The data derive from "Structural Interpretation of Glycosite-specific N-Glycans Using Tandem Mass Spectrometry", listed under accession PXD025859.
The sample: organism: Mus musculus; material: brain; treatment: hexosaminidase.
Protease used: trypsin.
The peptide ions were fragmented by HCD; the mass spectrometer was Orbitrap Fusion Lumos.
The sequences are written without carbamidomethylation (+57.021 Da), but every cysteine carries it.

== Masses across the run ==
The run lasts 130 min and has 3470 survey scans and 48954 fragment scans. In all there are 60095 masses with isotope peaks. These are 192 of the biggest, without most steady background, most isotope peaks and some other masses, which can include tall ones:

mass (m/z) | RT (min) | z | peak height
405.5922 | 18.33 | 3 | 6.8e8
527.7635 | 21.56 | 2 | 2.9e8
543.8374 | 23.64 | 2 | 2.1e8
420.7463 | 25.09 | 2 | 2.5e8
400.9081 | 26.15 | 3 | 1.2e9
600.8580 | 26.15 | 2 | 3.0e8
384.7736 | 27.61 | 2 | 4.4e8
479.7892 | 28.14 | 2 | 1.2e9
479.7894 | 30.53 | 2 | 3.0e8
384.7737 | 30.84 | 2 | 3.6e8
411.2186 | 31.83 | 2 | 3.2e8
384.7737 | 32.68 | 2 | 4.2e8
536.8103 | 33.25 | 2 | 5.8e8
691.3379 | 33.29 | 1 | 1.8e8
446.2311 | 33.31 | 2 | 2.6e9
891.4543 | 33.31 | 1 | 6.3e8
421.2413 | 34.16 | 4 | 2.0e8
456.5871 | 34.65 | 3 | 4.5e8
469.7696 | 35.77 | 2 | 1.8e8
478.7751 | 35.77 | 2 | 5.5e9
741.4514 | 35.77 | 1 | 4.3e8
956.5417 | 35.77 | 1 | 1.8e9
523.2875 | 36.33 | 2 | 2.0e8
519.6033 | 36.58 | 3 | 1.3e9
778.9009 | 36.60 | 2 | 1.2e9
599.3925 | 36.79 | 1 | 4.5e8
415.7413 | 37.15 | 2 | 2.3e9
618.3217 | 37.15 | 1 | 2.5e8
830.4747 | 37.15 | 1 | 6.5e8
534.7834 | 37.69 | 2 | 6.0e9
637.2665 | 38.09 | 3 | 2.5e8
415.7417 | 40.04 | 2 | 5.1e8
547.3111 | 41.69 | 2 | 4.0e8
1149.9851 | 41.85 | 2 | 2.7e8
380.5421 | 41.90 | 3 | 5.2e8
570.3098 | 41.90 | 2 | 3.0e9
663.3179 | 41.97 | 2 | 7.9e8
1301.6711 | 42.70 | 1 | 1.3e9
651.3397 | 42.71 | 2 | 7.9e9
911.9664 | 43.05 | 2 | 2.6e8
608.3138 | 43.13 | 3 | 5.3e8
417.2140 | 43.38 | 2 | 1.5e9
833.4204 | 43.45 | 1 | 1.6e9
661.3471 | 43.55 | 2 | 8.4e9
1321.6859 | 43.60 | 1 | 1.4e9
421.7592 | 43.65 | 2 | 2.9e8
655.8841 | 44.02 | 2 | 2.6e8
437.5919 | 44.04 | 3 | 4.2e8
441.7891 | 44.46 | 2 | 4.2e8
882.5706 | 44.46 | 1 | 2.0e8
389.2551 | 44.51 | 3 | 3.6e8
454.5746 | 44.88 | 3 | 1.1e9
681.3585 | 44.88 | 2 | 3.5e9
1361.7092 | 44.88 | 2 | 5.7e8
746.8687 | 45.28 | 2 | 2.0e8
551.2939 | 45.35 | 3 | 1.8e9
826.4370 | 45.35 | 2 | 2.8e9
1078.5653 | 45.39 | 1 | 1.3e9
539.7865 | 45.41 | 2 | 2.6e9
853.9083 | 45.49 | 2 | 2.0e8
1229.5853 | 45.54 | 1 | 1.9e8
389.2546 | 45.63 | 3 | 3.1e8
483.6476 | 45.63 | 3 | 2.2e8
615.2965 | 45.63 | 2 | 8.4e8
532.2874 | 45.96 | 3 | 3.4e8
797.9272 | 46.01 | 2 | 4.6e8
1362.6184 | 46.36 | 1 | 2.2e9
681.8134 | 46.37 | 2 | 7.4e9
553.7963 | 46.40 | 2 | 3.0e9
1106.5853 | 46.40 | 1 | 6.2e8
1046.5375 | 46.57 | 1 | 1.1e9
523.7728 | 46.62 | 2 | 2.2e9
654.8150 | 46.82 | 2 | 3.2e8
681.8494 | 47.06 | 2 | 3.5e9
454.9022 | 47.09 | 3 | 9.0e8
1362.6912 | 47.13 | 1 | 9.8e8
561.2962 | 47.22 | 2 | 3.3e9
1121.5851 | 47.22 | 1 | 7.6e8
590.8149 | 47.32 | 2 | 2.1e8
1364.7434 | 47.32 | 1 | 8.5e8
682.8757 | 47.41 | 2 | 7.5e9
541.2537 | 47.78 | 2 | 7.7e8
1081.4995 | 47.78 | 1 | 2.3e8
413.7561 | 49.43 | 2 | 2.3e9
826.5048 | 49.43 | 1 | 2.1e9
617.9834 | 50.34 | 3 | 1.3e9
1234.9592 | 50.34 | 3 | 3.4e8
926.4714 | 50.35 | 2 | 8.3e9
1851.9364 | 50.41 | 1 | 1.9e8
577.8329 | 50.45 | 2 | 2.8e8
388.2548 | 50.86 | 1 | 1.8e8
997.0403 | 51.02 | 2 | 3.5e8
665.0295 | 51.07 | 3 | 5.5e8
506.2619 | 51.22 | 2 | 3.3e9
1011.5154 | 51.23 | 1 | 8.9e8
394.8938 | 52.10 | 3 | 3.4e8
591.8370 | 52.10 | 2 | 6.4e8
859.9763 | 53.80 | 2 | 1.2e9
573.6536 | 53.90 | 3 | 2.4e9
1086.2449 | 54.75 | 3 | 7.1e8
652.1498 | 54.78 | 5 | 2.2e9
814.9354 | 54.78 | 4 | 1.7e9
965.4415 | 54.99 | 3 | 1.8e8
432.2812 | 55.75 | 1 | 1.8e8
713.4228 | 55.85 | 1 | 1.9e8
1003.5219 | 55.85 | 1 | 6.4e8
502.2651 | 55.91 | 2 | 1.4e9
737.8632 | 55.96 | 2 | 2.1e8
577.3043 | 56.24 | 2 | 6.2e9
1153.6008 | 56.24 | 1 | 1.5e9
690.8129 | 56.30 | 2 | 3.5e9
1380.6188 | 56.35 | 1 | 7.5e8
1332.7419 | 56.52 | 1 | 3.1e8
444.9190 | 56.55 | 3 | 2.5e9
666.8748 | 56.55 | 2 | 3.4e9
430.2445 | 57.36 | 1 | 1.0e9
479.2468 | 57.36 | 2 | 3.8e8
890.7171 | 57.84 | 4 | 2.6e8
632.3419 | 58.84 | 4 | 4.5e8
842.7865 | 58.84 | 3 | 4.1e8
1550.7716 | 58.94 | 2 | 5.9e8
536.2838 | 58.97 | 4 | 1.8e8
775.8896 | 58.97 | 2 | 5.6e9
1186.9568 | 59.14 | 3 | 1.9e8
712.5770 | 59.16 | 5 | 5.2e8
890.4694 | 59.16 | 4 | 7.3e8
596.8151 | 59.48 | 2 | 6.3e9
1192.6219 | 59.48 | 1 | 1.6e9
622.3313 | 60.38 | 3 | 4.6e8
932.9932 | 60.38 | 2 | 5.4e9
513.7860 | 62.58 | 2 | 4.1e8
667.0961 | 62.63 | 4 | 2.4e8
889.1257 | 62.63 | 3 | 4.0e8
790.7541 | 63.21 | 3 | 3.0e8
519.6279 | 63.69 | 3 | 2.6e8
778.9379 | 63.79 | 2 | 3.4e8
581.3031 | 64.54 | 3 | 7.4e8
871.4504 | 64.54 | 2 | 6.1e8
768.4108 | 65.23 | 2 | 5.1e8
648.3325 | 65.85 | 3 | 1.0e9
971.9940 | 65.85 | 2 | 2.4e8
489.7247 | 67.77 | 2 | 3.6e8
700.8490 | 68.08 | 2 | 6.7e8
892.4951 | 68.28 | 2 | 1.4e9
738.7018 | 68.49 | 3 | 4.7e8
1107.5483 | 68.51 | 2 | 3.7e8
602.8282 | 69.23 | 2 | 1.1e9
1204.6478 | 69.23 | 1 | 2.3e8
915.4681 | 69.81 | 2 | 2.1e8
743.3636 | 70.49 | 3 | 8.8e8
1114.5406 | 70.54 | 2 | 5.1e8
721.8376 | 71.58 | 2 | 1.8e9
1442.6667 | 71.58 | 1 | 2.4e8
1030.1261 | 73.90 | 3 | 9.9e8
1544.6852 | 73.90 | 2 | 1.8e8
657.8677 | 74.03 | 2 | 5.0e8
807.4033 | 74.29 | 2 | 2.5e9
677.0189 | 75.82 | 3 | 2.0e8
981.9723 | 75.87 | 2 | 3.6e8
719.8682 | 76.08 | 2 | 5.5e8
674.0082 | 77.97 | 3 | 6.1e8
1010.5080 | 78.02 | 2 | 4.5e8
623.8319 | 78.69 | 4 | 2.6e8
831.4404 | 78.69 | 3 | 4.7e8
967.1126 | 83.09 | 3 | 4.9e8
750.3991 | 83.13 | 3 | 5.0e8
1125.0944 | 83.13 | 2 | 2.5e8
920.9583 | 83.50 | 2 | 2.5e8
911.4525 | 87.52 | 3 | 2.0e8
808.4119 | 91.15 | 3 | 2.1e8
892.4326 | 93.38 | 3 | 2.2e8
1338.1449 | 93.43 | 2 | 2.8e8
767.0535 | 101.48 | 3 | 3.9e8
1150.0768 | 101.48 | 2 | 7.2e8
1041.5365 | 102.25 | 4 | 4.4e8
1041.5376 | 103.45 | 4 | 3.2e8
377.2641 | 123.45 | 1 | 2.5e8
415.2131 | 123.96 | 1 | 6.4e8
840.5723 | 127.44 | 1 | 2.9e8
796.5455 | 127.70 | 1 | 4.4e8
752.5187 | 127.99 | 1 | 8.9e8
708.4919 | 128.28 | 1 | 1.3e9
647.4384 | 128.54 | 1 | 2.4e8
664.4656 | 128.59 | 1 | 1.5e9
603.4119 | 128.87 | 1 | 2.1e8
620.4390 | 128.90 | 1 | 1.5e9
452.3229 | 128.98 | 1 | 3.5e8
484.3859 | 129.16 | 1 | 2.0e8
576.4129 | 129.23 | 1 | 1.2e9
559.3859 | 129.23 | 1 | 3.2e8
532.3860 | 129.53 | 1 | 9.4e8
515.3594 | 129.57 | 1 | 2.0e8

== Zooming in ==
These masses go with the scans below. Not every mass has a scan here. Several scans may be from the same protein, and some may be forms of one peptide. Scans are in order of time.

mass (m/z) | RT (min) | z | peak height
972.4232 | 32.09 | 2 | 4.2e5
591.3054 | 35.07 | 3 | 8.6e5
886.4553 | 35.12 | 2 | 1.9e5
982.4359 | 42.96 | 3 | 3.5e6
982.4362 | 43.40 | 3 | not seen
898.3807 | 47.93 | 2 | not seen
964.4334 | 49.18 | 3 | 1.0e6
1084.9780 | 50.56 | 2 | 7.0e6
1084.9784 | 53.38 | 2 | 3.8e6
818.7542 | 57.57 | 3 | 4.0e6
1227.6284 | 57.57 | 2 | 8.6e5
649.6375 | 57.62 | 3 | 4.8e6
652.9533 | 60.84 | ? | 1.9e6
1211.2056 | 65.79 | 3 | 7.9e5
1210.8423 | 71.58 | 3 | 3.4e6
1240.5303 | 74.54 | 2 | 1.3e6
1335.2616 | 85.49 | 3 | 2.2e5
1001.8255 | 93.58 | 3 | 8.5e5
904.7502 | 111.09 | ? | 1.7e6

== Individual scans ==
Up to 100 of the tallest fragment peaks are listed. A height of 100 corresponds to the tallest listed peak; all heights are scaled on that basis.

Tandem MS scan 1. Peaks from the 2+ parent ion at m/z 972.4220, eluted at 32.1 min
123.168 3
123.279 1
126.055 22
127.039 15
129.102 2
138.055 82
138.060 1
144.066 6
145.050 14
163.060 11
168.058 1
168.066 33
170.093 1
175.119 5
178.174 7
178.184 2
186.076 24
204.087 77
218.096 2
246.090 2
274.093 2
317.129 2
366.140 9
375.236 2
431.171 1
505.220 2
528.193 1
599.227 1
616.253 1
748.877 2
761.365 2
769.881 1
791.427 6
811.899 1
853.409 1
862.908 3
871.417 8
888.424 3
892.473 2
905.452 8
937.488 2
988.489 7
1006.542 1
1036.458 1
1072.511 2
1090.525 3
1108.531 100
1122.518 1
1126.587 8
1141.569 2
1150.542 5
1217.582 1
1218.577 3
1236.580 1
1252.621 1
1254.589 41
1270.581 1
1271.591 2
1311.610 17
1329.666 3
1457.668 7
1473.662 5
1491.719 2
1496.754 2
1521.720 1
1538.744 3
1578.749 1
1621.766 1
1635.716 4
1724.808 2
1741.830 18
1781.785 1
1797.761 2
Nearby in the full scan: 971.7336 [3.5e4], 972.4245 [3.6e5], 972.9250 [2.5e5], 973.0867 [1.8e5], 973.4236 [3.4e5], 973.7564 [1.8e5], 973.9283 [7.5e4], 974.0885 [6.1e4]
Ions assigned:
138.055 → HexNAc fragment
144.066 → HexNAc fragment
168.066 → HexNAc-2H2O
175.119 → y1
186.076 → HexNAc-H2O
204.087 → HexNAc
366.140 → HexHexNAc
375.236 → y3
528.193 → Hex2HexNAc
905.452 → Y0
1108.531 → Y1
1254.589 → Y1+Fuc
1311.610 → Y2
1457.668 → Y2+Fuc
1473.662 → Y3
1635.716 → Y4
1797.761 → Y5
Shortlist:
* AMDN(+1038.38)VTVR (prob. 0.90)
Protein: Neurotrimin (Ntm, Q99PJ0) (or a close relative)

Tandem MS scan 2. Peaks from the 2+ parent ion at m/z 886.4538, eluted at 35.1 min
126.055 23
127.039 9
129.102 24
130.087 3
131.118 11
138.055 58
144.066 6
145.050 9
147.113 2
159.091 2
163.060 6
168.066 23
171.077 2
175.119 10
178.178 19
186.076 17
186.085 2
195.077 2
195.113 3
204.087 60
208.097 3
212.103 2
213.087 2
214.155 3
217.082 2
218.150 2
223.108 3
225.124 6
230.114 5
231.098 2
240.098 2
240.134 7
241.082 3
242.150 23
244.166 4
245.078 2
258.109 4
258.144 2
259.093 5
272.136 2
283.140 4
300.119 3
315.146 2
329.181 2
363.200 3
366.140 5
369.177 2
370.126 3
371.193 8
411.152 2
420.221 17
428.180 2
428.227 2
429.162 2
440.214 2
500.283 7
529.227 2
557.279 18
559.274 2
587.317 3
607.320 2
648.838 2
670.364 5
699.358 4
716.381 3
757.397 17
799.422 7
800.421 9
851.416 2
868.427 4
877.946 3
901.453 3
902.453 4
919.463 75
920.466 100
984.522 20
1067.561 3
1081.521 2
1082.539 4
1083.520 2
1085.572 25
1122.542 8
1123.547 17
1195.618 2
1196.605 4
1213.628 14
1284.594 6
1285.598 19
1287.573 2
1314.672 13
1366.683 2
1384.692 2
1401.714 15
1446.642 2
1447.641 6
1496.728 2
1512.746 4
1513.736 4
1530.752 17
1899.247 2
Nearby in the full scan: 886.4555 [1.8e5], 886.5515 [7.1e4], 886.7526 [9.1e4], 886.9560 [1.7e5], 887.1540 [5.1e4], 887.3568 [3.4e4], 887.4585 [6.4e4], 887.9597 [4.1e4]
Ions assigned:
175.119 → y1
214.155 → a2
225.124 → b2-NH3
242.150 → b2
329.181 → internal QTV
363.200 → y3
371.193 → b3
420.221 → y4
440.214 → b4-H2O
557.279 → y5
559.274 → b5
607.320 → y11^2+
648.838 → y12-H2O^2+
670.364 → y6
757.397 → y7
868.427 → y8-NH3
877.946 → precursor-NH3^2+
984.522 → y9
1067.561 → y10-H2O
1085.572 → y10
1195.618 → y11-H2O
1196.605 → y11-NH3
1213.628 → y11
1314.672 → y12
1384.692 → y13-NH3
1401.714 → y13
1496.728 → b14
1512.746 → y14-H2O
1513.736 → y14-NH3
1530.752 → y14
Shortlist:
* LQESTQTVQSLHGSTR (prob. 0.99)
Protein: Serine/threonine-protein kinase MRCK beta (Cdc42bpb, Q7TT50)

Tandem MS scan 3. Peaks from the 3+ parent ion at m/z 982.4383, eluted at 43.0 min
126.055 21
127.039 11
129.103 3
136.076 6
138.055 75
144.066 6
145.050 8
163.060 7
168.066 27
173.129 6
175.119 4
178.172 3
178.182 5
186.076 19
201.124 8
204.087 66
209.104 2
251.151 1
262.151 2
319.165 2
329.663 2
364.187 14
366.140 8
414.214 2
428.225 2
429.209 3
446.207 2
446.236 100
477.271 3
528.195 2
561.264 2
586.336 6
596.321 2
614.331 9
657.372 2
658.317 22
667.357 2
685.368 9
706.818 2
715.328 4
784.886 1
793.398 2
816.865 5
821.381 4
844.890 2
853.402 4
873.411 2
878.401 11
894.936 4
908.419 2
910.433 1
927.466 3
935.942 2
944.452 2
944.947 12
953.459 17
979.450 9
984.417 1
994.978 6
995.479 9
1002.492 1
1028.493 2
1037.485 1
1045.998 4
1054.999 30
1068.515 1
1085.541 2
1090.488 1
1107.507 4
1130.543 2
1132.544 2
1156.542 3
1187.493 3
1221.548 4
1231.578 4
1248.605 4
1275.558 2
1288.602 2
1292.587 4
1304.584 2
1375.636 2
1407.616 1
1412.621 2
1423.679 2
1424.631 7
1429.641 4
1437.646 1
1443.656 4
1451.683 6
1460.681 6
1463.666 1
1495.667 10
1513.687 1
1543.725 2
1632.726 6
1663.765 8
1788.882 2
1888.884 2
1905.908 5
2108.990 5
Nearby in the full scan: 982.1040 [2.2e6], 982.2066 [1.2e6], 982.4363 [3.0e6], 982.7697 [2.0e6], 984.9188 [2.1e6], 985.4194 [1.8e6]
Ions assigned:
136.076 → immonium Y
138.055 → HexNAc fragment
144.066 → HexNAc fragment
168.066 → HexNAc-2H2O
173.129 → a2
175.119 → y1
186.076 → HexNAc-H2O
201.124 → b2
204.087 → HexNAc
209.104 → internal HA
251.151 → internal LH
262.151 → y2
329.663 → y6^2+
364.187 → b3
366.140 → HexHexNAc
414.214 → internal YLH
428.225 → y4-H2O
429.209 → y4-NH3
446.236 → y4
477.271 → b4
528.195 → Hex2HexNAc
561.264 → y5
586.336 → a5
596.321 → b5-H2O
614.331 → b5
657.372 → a6
658.317 → y6
667.357 → b6-H2O
685.368 → b6
706.818 → y13-NH3^2+
715.328 → y13^2+
821.381 → y7
844.890 → y15-NH3^2+
853.402 → y15^2+
878.401 → y8
927.466 → b8
953.459 → Y0^2+
979.450 → y9
1054.999 → Y1^2+
1068.515 → b10-NH3
1085.541 → b10
1090.488 → y10-NH3
1107.507 → y10
1156.542 → Y2^2+
1221.548 → y11
1231.578 → b11-NH3
1248.605 → b11
1275.558 → y12-NH3
1292.587 → y12
1412.621 → y13-NH3
1429.641 → y13
1443.656 → b13-NH3
1460.681 → b13
1905.908 → Y0
2108.990 → Y1
Shortlist:
* TVYLHANQTGYPDPSSR carrying about 1038 Da of N-glycan of unsettled composition, taking the precursor as the M+1 isotope peak (prob. 0.90)
Protein: Aggrecan core protein (Acan, Q61282)

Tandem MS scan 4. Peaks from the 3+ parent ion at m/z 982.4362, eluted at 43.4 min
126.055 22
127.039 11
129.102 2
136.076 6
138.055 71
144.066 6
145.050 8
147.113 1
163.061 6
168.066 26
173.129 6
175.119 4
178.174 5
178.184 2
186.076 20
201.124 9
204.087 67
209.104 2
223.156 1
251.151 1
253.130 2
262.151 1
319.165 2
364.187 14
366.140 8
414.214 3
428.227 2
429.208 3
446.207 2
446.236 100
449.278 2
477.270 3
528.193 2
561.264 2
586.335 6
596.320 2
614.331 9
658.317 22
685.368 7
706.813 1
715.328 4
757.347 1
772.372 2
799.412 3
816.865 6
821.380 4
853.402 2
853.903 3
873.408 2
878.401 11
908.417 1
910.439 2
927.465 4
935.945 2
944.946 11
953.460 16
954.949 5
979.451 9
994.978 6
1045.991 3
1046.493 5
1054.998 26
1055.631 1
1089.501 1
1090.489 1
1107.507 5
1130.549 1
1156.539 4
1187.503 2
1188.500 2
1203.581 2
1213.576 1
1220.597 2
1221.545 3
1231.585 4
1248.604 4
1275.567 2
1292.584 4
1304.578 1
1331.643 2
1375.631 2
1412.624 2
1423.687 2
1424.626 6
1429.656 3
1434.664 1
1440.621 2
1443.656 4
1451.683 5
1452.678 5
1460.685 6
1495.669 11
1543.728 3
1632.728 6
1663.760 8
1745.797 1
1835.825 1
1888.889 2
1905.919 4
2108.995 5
Ions assigned:
136.076 → immonium Y
138.055 → HexNAc fragment
144.066 → HexNAc fragment
168.066 → HexNAc-2H2O
173.129 → a2
175.119 → y1
186.076 → HexNAc-H2O
201.124 → b2
204.087 → HexNAc
209.104 → internal HA
223.156 → internal LH-CO
251.151 → internal LH
262.151 → y2
364.187 → b3
366.140 → HexHexNAc
414.214 → internal YLH
428.227 → y4-H2O
429.208 → y4-NH3
446.236 → y4
449.278 → a4
477.270 → b4
528.193 → Hex2HexNAc
561.264 → y5
586.335 → a5
596.320 → b5-H2O
614.331 → b5
658.317 → y6
685.368 → b6
706.813 → y13-NH3^2+
715.328 → y13^2+
799.412 → b7
821.380 → y7
853.402 → y15^2+
853.903 → y15^2+ isotope
878.401 → y8
910.439 → b8-NH3
927.465 → b8
953.460 → Y0^2+
979.451 → y9
1054.998 → Y1^2+
1089.501 → y10-H2O
1090.489 → y10-NH3
1107.507 → y10
1156.539 → Y2^2+
1221.545 → y11
1231.585 → b11-NH3
1248.604 → b11
1275.567 → y12-NH3
1292.584 → y12
1412.624 → y13-NH3
1429.656 → y13
1443.656 → b13-NH3
1460.685 → b13
1905.919 → Y0
2108.995 → Y1
Shortlist:
* TVYLHANQTGYPDPSSR, glycosylated (about 1038 Da of glycan, composition uncertain), taking the precursor as the M+1 isotope peak (prob. 0.90)
Protein: Aggrecan core protein (Acan, Q61282)

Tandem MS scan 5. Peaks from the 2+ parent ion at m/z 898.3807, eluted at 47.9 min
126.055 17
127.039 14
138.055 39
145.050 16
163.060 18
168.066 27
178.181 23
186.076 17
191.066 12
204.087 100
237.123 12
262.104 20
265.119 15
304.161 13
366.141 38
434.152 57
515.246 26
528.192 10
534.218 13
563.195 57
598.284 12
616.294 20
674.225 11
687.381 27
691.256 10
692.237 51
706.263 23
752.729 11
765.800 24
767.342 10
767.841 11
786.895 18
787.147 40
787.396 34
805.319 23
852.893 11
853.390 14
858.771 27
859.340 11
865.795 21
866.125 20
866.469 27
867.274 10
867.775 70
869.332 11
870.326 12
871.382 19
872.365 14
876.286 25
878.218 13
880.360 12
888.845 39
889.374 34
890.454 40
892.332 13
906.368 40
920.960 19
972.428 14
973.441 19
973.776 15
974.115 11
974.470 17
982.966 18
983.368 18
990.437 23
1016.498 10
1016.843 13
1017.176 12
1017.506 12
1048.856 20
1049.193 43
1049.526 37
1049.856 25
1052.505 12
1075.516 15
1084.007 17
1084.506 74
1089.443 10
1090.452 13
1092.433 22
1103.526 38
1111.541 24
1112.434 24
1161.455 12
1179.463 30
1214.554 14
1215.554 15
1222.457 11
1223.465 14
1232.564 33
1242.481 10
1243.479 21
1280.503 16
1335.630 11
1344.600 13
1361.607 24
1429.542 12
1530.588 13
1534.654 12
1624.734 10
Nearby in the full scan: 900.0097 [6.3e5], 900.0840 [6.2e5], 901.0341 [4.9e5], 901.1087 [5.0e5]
Ions assigned:
191.066 → y2
262.104 → y3
434.152 → y5
515.246 → b5
563.195 → y6
598.284 → b6-H2O
616.294 → b6
674.225 → y7-H2O
692.237 → y7
805.319 → y8
871.382 → b9-H2O
872.365 → b9-NH3
906.368 → y9
972.428 → b10-H2O
990.437 → b10
1092.433 → y11
1103.526 → b11
1161.455 → y12-H2O
1179.463 → y12
1214.554 → b12-H2O
1215.554 → b12-H2O isotope
1232.564 → b12
1280.503 → y13
1361.607 → b13
Shortlist:
* TVENATSGETLEEN(+0.98)GAGD selected as M+1 (prob. 0.90)
Protein: Proliferation-associated protein 2G4 (Pa2g4, P50580)

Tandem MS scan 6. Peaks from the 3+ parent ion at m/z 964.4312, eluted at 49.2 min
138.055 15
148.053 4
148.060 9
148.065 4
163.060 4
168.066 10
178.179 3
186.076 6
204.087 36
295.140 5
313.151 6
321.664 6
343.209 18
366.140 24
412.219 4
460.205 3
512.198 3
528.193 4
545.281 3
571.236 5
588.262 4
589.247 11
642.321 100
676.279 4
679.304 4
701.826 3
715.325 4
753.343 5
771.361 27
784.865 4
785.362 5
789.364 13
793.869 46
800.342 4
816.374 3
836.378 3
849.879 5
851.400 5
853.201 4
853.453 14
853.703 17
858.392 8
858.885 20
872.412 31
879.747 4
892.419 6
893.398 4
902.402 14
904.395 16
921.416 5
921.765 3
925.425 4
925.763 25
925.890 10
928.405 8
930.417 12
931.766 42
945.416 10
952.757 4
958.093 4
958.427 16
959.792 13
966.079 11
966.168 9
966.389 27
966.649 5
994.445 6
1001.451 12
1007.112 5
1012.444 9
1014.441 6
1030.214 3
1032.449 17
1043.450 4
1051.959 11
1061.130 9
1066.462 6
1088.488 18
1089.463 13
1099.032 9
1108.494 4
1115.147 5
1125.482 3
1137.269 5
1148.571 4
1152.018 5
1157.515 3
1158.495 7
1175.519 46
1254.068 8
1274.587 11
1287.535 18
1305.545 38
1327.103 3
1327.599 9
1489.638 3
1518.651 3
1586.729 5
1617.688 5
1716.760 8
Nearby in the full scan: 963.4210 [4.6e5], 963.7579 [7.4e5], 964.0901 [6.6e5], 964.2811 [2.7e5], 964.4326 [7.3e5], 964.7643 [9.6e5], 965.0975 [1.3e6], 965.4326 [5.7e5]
Ions assigned:
313.151 → y6-NH3^2+
321.664 → y6^2+
343.209 → y3
412.219 → internal PSQV
460.205 → b5
571.236 → b6-H2O
588.262 → y11^2+
589.247 → b6
642.321 → y6
676.279 → b7
701.826 → y13^2+
771.361 → y7
784.865 → y15-H2O^2+
785.362 → y15-NH3^2+
789.364 → b8
793.869 → y15^2+
849.879 → y16-NH3^2+
858.392 → y16^2+
872.412 → y8
893.398 → y17-NH3^2+
904.395 → b9
921.416 → y18-H2O^2+
930.417 → y18^2+
958.427 → precursor-H2O^3+
994.445 → y19^2+
1001.451 → y9
1014.441 → b10-H2O
1032.449 → b10
1043.450 → y20-NH3^2+
1051.959 → y20^2+
1088.488 → y10
1089.463 → b11
1108.494 → y21^2+
1152.018 → y22^2+
1157.515 → y11-H2O
1158.495 → b12-H2O
1175.519 → y11
1274.587 → y12
1287.535 → b13-H2O
1305.545 → b13
1489.638 → b15
1586.729 → y15
1617.688 → b16
1716.760 → b17
Shortlist:
* AASETESLDQGSEPSQVSSETEPSDPAR (prob. 0.98)
Protein: E3 ubiquitin-protein ligase HECW2 (Hecw2, Q6I6G8)

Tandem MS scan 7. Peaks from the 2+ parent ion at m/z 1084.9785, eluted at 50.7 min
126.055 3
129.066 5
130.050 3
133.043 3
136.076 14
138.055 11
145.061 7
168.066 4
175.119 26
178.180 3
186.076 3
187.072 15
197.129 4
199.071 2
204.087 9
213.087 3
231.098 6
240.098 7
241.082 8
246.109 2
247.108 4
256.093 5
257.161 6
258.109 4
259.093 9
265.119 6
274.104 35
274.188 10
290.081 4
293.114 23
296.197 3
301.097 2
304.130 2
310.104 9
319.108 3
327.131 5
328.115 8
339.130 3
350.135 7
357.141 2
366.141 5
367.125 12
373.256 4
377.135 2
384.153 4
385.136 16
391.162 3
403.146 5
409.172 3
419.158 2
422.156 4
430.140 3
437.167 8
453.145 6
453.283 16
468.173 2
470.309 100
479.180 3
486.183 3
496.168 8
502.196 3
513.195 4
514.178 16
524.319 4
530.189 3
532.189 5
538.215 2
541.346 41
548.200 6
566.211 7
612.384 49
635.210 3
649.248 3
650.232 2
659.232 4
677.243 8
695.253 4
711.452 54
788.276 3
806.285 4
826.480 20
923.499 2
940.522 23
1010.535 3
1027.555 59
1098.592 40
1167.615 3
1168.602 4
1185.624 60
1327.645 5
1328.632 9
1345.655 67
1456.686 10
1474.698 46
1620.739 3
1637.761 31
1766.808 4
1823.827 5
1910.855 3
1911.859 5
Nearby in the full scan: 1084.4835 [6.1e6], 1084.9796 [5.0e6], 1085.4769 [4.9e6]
Ions assigned:
133.043 → immonium C(cam)
136.076 → immonium Y
145.061 → internal SG
175.119 → y1
187.072 → internal GE
197.129 → internal PV
231.098 → a2
241.082 → b2-H2O
246.109 → internal SAS
256.093 → internal Q(+0.98)SG-H2O
257.161 → y2-NH3
259.093 → b2
265.119 → internal EY-CO
274.104 → internal Q(+0.98)SG
274.188 → y2
290.081 → internal EC
293.114 → internal EY
296.197 → internal PVV
301.097 → internal CSA-H2O
319.108 → internal CSA
328.115 → b3-H2O
350.135 → internal GEY
373.256 → y3
385.136 → b4-H2O
403.146 → b4
422.156 → internal EYE
437.167 → internal SGEY
453.145 → internal YEC
453.283 → y4-NH3
470.309 → y4
479.180 → internal GEYE
514.178 → b5-H2O
524.319 → y5-NH3
532.189 → b5
541.346 → y5
612.384 → y6
677.243 → b6-H2O
695.253 → b6
711.452 → y7
806.285 → b7-H2O
826.480 → y8
923.499 → y9-NH3
940.522 → y9
1010.535 → y10-NH3
1027.555 → y10
1098.592 → y11
1167.615 → y12-H2O
1168.602 → y12-NH3
1185.624 → y12
1327.645 → y13-H2O
1328.632 → y13-NH3
1345.655 → y13
1456.686 → y14-H2O
1474.698 → y14
1620.739 → y15-NH3
1637.761 → y15
1766.808 → y16
1823.827 → y17
1910.855 → y18
1911.859 → y18 isotope
Shortlist:
* EQ(+0.98)SGEYECSASNDVAAPVVR (prob. 0.95)
Protein: Neurotrimin (Ntm, Q99PJ0)

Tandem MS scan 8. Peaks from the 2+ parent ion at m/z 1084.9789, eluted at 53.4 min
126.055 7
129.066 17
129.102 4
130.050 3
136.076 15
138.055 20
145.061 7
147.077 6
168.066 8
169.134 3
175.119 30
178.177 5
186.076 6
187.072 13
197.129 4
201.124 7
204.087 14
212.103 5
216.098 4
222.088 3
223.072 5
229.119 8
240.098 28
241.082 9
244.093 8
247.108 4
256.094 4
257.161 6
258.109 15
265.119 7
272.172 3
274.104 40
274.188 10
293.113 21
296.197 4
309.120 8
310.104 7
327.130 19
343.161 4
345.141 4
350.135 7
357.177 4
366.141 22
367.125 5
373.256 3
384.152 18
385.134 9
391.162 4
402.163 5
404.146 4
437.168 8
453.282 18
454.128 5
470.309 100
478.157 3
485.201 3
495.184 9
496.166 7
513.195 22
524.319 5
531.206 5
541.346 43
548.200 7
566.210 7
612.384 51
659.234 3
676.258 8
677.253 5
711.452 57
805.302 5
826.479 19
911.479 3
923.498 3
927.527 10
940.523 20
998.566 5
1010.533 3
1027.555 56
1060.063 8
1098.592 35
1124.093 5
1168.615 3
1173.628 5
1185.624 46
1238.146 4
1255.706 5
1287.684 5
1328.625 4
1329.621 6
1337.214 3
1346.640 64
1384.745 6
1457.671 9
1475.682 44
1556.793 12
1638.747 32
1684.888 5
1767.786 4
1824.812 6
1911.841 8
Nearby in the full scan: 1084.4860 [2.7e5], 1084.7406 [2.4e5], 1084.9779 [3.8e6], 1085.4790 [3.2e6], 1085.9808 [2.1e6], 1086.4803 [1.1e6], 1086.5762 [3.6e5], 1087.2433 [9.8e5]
Ions assigned: nothing assigned
Shortlist: unidentified

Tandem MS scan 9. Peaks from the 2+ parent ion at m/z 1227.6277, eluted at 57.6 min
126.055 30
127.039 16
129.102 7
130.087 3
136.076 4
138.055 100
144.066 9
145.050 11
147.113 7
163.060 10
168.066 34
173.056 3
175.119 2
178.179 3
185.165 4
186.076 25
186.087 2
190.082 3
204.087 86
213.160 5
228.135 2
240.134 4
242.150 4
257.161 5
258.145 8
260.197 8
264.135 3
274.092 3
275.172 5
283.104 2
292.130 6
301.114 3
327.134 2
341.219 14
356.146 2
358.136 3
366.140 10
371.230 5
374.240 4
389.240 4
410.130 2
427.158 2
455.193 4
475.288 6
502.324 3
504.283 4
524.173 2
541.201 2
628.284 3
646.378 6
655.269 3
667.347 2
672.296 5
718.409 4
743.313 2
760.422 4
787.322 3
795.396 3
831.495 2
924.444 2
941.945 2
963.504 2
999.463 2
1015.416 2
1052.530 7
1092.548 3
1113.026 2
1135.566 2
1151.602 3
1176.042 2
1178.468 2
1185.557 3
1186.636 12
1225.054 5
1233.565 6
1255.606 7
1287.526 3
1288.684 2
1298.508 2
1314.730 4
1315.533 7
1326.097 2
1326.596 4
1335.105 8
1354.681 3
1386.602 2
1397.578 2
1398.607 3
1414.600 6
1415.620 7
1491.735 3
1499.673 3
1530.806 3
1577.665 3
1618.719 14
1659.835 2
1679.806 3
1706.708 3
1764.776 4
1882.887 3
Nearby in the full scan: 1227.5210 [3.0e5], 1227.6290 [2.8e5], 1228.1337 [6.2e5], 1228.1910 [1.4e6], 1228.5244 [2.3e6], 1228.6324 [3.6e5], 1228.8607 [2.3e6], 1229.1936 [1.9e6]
Ions assigned:
129.102 → y1-H2O
130.087 → y1-NH3
136.076 → immonium Y
147.113 → y1
185.165 → a2
213.160 → b2
257.161 → y2-H2O
258.145 → y2-NH3
275.172 → y2
341.219 → b3
374.240 → y3
475.288 → y4
504.283 → b4
667.347 → b5
718.409 → y7
831.495 → y8
924.444 → b7
1113.026 → y19-NH3^2+
1186.636 → y11
1314.730 → y12
1530.806 → y14
1659.835 → y15
Shortlist:
* VLQYYQESEKPEELGSVTVQK (prob. 0.90)
Protein: Mitochondrial carrier homolog 2 (Mtch2, Q791V5)

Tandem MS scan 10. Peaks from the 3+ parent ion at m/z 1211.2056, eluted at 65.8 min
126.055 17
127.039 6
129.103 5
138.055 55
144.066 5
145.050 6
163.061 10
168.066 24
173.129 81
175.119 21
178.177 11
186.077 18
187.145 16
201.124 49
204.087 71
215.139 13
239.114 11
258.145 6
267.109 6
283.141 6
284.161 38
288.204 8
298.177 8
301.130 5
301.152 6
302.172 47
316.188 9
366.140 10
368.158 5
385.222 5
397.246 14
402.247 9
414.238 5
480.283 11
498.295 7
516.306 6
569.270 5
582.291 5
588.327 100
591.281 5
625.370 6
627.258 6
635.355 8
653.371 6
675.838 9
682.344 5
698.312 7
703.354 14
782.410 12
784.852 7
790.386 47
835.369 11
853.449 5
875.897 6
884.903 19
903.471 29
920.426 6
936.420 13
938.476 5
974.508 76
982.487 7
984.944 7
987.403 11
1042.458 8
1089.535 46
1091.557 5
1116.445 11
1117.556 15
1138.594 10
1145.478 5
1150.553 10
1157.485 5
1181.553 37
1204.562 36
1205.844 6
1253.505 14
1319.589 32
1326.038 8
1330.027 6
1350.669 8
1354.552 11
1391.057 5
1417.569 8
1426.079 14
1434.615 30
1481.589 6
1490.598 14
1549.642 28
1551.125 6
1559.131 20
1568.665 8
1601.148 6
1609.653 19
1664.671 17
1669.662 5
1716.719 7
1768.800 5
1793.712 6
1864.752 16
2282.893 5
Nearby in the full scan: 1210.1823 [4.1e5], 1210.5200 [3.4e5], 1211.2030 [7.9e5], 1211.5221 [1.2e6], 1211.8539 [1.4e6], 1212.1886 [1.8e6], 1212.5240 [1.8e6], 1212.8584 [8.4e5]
Ions assigned:
175.119 → y1
1319.589 → y10
1391.057 → y23-H2O^2+
1417.569 → y11-NH3
1434.615 → y11
1568.665 → b13
Shortlist:
* (-17.03)-QYTQSEIDFLLSCAEADENDMFNYIDFVDR (prob. 0.60)
Protein: Ryanodine receptor 3 (RYR3, A0ABI0NZM1, Bos taurus), if the peptide is right

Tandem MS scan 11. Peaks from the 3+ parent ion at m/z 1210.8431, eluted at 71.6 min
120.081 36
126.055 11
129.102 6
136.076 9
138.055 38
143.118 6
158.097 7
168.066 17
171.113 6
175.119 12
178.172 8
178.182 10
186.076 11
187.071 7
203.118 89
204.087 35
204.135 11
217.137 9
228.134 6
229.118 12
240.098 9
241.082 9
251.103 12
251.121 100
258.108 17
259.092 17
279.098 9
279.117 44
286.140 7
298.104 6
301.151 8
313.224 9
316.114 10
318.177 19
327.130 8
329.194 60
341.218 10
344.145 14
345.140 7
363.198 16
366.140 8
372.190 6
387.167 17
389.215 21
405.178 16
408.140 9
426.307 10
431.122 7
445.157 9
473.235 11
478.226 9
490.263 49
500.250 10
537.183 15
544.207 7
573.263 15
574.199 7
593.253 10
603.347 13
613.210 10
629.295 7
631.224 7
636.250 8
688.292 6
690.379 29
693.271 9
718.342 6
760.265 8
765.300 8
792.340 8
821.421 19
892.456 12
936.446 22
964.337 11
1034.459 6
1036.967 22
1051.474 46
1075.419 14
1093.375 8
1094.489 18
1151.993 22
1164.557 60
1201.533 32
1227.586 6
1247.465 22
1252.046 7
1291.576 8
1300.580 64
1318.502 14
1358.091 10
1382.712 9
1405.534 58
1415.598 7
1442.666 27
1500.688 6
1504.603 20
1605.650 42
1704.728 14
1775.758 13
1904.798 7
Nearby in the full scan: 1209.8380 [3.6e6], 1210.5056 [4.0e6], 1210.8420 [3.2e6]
Ions assigned:
143.118 → a2
171.113 → b2
175.119 → y1
313.224 → a4
341.218 → b4
363.198 → y3
478.226 → y4
593.253 → y5
765.300 → y7
1201.533 → y11
Shortlist:
* LGLGIDEDDPT(+79.97)ADDSSAAVTEEM(+15.99)PPLEGDDDTSR selected as M+1 (prob. 0.20)
* LGLGIDEDDPTADDSSAAVT(+79.97)EEM(+15.99)PPLEGDDDTSR selected as M+1 (prob. 0.15)
* LGLGIDEDDPTADDS(+79.97)SAAVTEEM(+15.99)PPLEGDDDTSR selected as M+1 (prob. 0.15)
* LGLGIDEDDPTADDSS(+79.97)AAVTEEM(+15.99)PPLEGDDDTSR selected as M+1 (prob. 0.10)
The site of the modification is ambiguous.
Protein: Heat shock protein HSP 90-alpha (HSP90AA1, Q76LV2, Bos taurus), if the peptide is right

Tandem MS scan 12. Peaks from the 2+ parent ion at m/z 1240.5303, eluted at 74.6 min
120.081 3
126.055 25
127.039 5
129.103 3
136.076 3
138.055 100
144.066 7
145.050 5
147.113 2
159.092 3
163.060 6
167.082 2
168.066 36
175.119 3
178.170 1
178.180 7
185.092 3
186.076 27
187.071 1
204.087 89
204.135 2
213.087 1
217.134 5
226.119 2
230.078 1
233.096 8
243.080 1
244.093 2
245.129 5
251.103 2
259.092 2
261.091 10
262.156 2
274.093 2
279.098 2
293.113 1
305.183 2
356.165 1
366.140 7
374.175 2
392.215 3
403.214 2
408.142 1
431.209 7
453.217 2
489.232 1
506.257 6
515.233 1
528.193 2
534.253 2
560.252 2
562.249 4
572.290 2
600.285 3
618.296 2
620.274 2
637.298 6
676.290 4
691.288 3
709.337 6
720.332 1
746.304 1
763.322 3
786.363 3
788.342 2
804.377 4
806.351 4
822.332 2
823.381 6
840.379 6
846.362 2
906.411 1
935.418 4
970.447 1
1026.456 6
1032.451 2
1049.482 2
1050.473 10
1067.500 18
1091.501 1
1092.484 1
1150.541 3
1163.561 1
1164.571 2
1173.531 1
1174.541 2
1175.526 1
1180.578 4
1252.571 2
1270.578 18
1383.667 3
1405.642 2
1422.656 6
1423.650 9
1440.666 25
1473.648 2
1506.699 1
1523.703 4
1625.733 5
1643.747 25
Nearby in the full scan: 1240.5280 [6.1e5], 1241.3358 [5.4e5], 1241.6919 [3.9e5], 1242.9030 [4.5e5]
Ions assigned:
120.081 → immonium F
129.103 → y1-H2O
138.055 → HexNAc fragment
144.066 → HexNAc fragment
147.113 → y1
159.092 → immonium W
168.066 → HexNAc-2H2O
186.076 → HexNAc-H2O
204.087 → HexNAc
204.135 → y2
217.134 → internal PF-CO
233.096 → a2
243.080 → b2-H2O
245.129 → internal PF
261.091 → b2
305.183 → y3
356.165 → b3-H2O
366.140 → HexHexNAc
374.175 → b3
392.215 → y4
431.209 → internal PFW
453.217 → b4-H2O
489.232 → y5-NH3
506.257 → y5
528.193 → Hex2HexNAc
534.253 → y9^2+
562.249 → internal PFWM
600.285 → b5-H2O
618.296 → b5
620.274 → y6-NH3
637.298 → y6
676.290 → internal PFWMN
763.322 → internal PFWMNS
786.363 → b6-H2O
804.377 → b6
806.351 → y7-NH3
823.381 → y7
935.418 → b7
970.447 → y8
1049.482 → y9-H2O
1050.473 → y9-NH3
1067.500 → y9
1163.561 → y10-NH3
1164.571 → y10-NH3 isotope
1180.578 → y10
1440.666 → Y0
1643.747 → Y1
Shortlist:
* EMLPFWMNSTGK plus an N-glycan near 1038 Da; its composition is open, taking the precursor as the M+1 isotope peak (prob. 0.90)
Protein: Glycerophosphocholine cholinephosphodiesterase ENPP6 (Enpp6, Q8BGN3)

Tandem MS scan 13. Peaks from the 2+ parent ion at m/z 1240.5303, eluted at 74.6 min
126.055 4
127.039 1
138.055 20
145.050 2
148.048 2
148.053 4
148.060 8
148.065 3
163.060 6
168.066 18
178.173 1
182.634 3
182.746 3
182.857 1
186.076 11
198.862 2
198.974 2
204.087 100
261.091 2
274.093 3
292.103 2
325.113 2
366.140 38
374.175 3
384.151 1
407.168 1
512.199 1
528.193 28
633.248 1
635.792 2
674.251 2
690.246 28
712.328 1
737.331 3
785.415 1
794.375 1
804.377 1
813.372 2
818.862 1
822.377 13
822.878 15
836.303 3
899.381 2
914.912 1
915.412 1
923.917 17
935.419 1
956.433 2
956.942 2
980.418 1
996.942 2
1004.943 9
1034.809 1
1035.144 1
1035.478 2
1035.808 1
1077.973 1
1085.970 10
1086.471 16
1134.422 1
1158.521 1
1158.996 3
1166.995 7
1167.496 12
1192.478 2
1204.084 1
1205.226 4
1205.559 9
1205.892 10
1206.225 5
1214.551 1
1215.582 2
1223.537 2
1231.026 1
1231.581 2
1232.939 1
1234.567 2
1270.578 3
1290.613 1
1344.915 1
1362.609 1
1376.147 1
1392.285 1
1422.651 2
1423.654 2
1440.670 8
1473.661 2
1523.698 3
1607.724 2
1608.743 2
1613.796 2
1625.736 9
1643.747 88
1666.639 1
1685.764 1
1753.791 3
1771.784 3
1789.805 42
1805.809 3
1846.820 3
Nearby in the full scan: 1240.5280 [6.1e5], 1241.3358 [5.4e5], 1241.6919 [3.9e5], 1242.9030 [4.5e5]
Ions assigned:
138.055 → HexNAc fragment
168.066 → HexNAc-2H2O
186.076 → HexNAc-H2O
204.087 → HexNAc
261.091 → b2
366.140 → HexHexNAc
374.175 → b3
512.199 → HexHexNAcFuc
528.193 → Hex2HexNAc
804.377 → b6
822.377 → Y1^2+
822.878 → Y1^2+ isotope
923.917 → Y2^2+
935.419 → b7
996.942 → Y2+Fuc^2+
1004.943 → Y3^2+
1085.970 → Y4^2+
1086.471 → Y4^2+ isotope
1166.995 → Y5^2+
1167.496 → Y5^2+ isotope
1440.670 → Y0
1643.747 → Y1
1789.805 → Y1+Fuc
1846.820 → Y2
Shortlist:
* EMLPFWMNSTGK carrying about 1038 Da of N-glycan of unsettled composition, taking the precursor as the M+1 isotope peak (prob. 0.90)
Protein: Glycerophosphocholine cholinephosphodiesterase ENPP6 (Enpp6, Q8BGN3)

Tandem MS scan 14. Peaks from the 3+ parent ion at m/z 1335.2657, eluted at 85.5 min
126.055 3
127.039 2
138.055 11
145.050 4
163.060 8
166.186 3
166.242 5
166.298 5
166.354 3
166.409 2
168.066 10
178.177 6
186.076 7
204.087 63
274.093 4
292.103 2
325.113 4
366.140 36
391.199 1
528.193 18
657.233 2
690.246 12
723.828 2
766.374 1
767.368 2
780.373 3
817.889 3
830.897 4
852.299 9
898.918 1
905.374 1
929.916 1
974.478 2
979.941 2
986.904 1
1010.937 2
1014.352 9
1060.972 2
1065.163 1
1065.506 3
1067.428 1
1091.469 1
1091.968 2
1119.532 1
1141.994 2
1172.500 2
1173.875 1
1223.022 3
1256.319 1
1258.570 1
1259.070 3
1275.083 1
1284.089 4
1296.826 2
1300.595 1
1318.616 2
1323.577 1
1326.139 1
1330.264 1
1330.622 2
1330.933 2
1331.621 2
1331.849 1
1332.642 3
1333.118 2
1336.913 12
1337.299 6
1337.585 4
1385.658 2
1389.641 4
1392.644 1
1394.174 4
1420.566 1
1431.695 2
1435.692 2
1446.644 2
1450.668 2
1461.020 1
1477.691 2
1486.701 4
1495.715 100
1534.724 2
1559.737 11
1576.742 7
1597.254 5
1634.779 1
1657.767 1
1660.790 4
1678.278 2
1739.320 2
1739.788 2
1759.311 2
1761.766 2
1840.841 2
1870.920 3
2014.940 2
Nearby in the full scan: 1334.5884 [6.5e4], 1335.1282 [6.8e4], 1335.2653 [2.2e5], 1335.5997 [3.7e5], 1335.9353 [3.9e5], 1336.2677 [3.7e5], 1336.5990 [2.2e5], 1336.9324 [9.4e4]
Ions assigned:
138.055 → HexNAc fragment
168.066 → HexNAc-2H2O
186.076 → HexNAc-H2O
204.087 → HexNAc
366.140 → HexHexNAc
391.199 → internal YNI
528.193 → Hex2HexNAc
723.828 → b13^2+
780.373 → b14^2+
830.897 → b15^2+
1065.163 → Y2^3+
1065.506 → Y2^3+ isotope
1300.595 → b11-H2O
1318.616 → b11
1389.641 → b12
1394.174 → Y0^2+
1446.644 → b13
1495.715 → Y1^2+
1559.737 → b14
1597.254 → Y2^2+
1660.790 → b15
1678.278 → Y3^2+
1759.311 → Y4^2+
1870.920 → b17
Shortlist:
* SVDVYNIMCHVAGITPLPNNGSWSR plus an N-glycan near 1216 Da; its composition is open (prob. 0.90)
Protein: Glycerophosphocholine cholinephosphodiesterase ENPP6 (Enpp6, Q8BGN3)

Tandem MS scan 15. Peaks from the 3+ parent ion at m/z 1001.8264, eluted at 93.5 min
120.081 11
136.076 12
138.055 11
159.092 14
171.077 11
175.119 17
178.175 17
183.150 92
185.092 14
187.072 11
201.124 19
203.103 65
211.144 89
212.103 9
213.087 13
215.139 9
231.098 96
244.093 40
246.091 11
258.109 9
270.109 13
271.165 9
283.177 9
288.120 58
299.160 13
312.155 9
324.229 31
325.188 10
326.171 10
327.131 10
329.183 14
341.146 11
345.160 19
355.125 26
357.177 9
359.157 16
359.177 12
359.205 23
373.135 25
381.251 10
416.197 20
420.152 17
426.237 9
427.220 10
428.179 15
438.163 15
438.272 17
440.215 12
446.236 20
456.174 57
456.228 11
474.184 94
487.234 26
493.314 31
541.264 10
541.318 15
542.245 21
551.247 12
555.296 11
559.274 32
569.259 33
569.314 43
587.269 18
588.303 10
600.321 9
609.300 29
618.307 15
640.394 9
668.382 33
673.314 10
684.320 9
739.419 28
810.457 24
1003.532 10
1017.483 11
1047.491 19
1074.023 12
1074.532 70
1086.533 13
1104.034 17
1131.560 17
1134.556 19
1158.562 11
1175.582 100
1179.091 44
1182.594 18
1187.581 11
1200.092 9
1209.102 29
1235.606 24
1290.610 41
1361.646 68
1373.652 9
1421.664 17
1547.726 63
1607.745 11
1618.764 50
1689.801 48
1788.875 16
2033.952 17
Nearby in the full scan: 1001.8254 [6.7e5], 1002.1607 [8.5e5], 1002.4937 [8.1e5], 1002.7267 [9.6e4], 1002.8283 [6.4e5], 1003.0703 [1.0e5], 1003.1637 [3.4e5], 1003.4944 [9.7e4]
Ions assigned:
175.119 → y1
359.205 → y3
559.274 → y5-H2O
609.300 → y11-H2O^2+
618.307 → y11^2+
1235.606 → y11
1361.646 → y13-H2O
Shortlist:
* MASDIPGSVALPVAPM(+15.99)ASGQVRM(+15.99)AGSMPSR (prob. 0.20)
* MASDIPGSVALPVAPM(+15.99)ASGQVRMAGSM(+15.99)PSR (prob. 0.15)
* TTRSEAPGGTSGEFPGTRITSGGSYTATTR (prob. 0.10)
* MASDIPGSVALPVAPMASGQVRM(+15.99)AGSM(+15.99)PSR (prob. 0.05)
Protein: Aryl hydrocarbon receptor nuclear translocator 2 (ARNT2, A0A8V0Z4T7, Gallus gallus), if the peptide is right

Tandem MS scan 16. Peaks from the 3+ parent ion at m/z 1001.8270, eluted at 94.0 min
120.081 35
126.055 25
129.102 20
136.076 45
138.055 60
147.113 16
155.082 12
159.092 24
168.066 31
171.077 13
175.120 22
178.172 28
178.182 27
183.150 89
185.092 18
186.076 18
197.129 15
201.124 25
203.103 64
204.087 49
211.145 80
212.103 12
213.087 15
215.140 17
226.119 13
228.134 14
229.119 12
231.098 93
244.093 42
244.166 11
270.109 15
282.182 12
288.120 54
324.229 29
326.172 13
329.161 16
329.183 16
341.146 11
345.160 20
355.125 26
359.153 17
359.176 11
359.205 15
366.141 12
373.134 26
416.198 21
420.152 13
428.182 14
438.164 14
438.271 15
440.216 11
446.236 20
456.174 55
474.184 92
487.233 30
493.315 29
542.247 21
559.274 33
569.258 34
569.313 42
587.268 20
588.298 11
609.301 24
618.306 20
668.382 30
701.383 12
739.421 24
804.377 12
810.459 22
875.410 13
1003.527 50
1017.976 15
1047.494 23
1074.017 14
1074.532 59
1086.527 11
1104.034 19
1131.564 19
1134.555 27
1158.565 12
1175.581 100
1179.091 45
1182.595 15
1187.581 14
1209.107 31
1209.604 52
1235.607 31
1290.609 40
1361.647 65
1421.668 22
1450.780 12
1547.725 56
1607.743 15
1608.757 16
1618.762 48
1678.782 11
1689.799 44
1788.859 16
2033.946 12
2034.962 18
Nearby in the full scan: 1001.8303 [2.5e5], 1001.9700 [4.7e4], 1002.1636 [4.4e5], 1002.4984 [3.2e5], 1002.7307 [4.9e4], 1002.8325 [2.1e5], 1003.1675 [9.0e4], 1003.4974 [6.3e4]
Ions assigned:
155.082 → b2-CH4SO
175.120 → y1
359.205 → y3
559.274 → y5-H2O
609.301 → y11-H2O^2+
618.306 → y11^2+
875.410 → y17^2+
1158.565 → y23^2+
1235.607 → y11
1361.647 → y13-H2O
1678.782 → y16
Shortlist:
* M(+15.99)ASDIPGSVALPVAPMASGQVRM(+15.99)AGSMPSR (prob. 0.20)
* M(+15.99)ASDIPGSVALPVAPMASGQVRMAGSM(+15.99)PSR (prob. 0.15)
* M(+15.99)ASDIPGSVALPVAPM(+15.99)ASGQVRMAGSMPSR (prob. 0.15)
* MAAAAYVDHFAAECLVSMSSRAVVHGPR (prob. 0.10)
Protein: Aryl hydrocarbon receptor nuclear translocator 2 (ARNT2, A0A8V0Z4T7, Gallus gallus), if the peptide is right

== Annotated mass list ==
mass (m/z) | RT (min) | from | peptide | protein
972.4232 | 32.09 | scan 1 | AMDN(+1038.38)VTVR | Ntm (or a close relative)
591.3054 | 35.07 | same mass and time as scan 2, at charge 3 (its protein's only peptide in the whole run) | LQESTQTVQSLHGSTR | Cdc42bpb (rests on one peptide)
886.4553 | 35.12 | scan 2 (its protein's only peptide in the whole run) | LQESTQTVQSLHGSTR | Cdc42bpb (rests on one peptide)
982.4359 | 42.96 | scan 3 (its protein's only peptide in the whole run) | TVYLHANQTGYPDPSSR with an N-glycan of about 1038 Da, composition not settled, taking the precursor as the M+1 isotope peak | Acan (rests on one peptide)
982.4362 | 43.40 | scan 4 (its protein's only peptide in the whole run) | TVYLHANQTGYPDPSSR with an N-glycan of about 1038 Da, composition not settled, taking the precursor as the M+1 isotope peak | Acan (rests on one peptide)
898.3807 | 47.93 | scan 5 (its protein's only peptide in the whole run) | TVENATSGETLEEN(+0.98)GAGD selected as M+1 | Pa2g4 (rests on one peptide)
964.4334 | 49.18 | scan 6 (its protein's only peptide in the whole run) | AASETESLDQGSEPSQVSSETEPSDPAR | Hecw2 (rests on one peptide)
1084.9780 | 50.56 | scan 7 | EQ(+0.98)SGEYECSASNDVAAPVVR | Ntm
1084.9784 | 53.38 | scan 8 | unknown | -
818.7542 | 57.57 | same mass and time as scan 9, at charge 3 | VLQYYQESEKPEELGSVTVQK | Mtch2
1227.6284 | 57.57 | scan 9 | VLQYYQESEKPEELGSVTVQK | Mtch2
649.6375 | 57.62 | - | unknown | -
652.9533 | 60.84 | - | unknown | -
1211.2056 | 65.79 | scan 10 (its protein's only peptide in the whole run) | (-17.03)-QYTQSEIDFLLSCAEADENDMFNYIDFVDR (uncertain) | RYR3, if the peptide is right (rests on one peptide)
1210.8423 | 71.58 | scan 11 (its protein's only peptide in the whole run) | LGLGIDEDDPT(+79.97)ADDSSAAVTEEM(+15.99)PPLEGDDDTSR selected as M+1 (only a guess) | HSP90AA1, if the peptide is right (rests on one peptide)
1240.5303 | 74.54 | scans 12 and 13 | EMLPFWMNSTGK carrying about 1038 Da of N-glycan of unsettled composition, taking the precursor as the M+1 isotope peak | Enpp6
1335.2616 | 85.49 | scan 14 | SVDVYNIMCHVAGITPLPNNGSWSR with an N-glycan of about 1216 Da, composition not settled | Enpp6
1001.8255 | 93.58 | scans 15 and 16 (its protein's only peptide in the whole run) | M(+15.99)ASDIPGSVALPVAPMASGQVRM(+15.99)AGSMPSR (only a guess) | ARNT2, if the peptide is right (rests on one peptide)
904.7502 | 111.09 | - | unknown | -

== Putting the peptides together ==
- Scans 1 and 7: 2 peptides of Neurotrimin (Ntm, Q99PJ0). These scans cover residues 41-48 and 194-213 of its 344 residues. 1 of the peptides could also come from a close relative.
- Scans 12, 13 and 14: 2 peptides of Glycerophosphocholine cholinephosphodiesterase ENPP6 (Enpp6, Q8BGN3). These scans cover residues 334-345 and 385-409 of its 440 residues.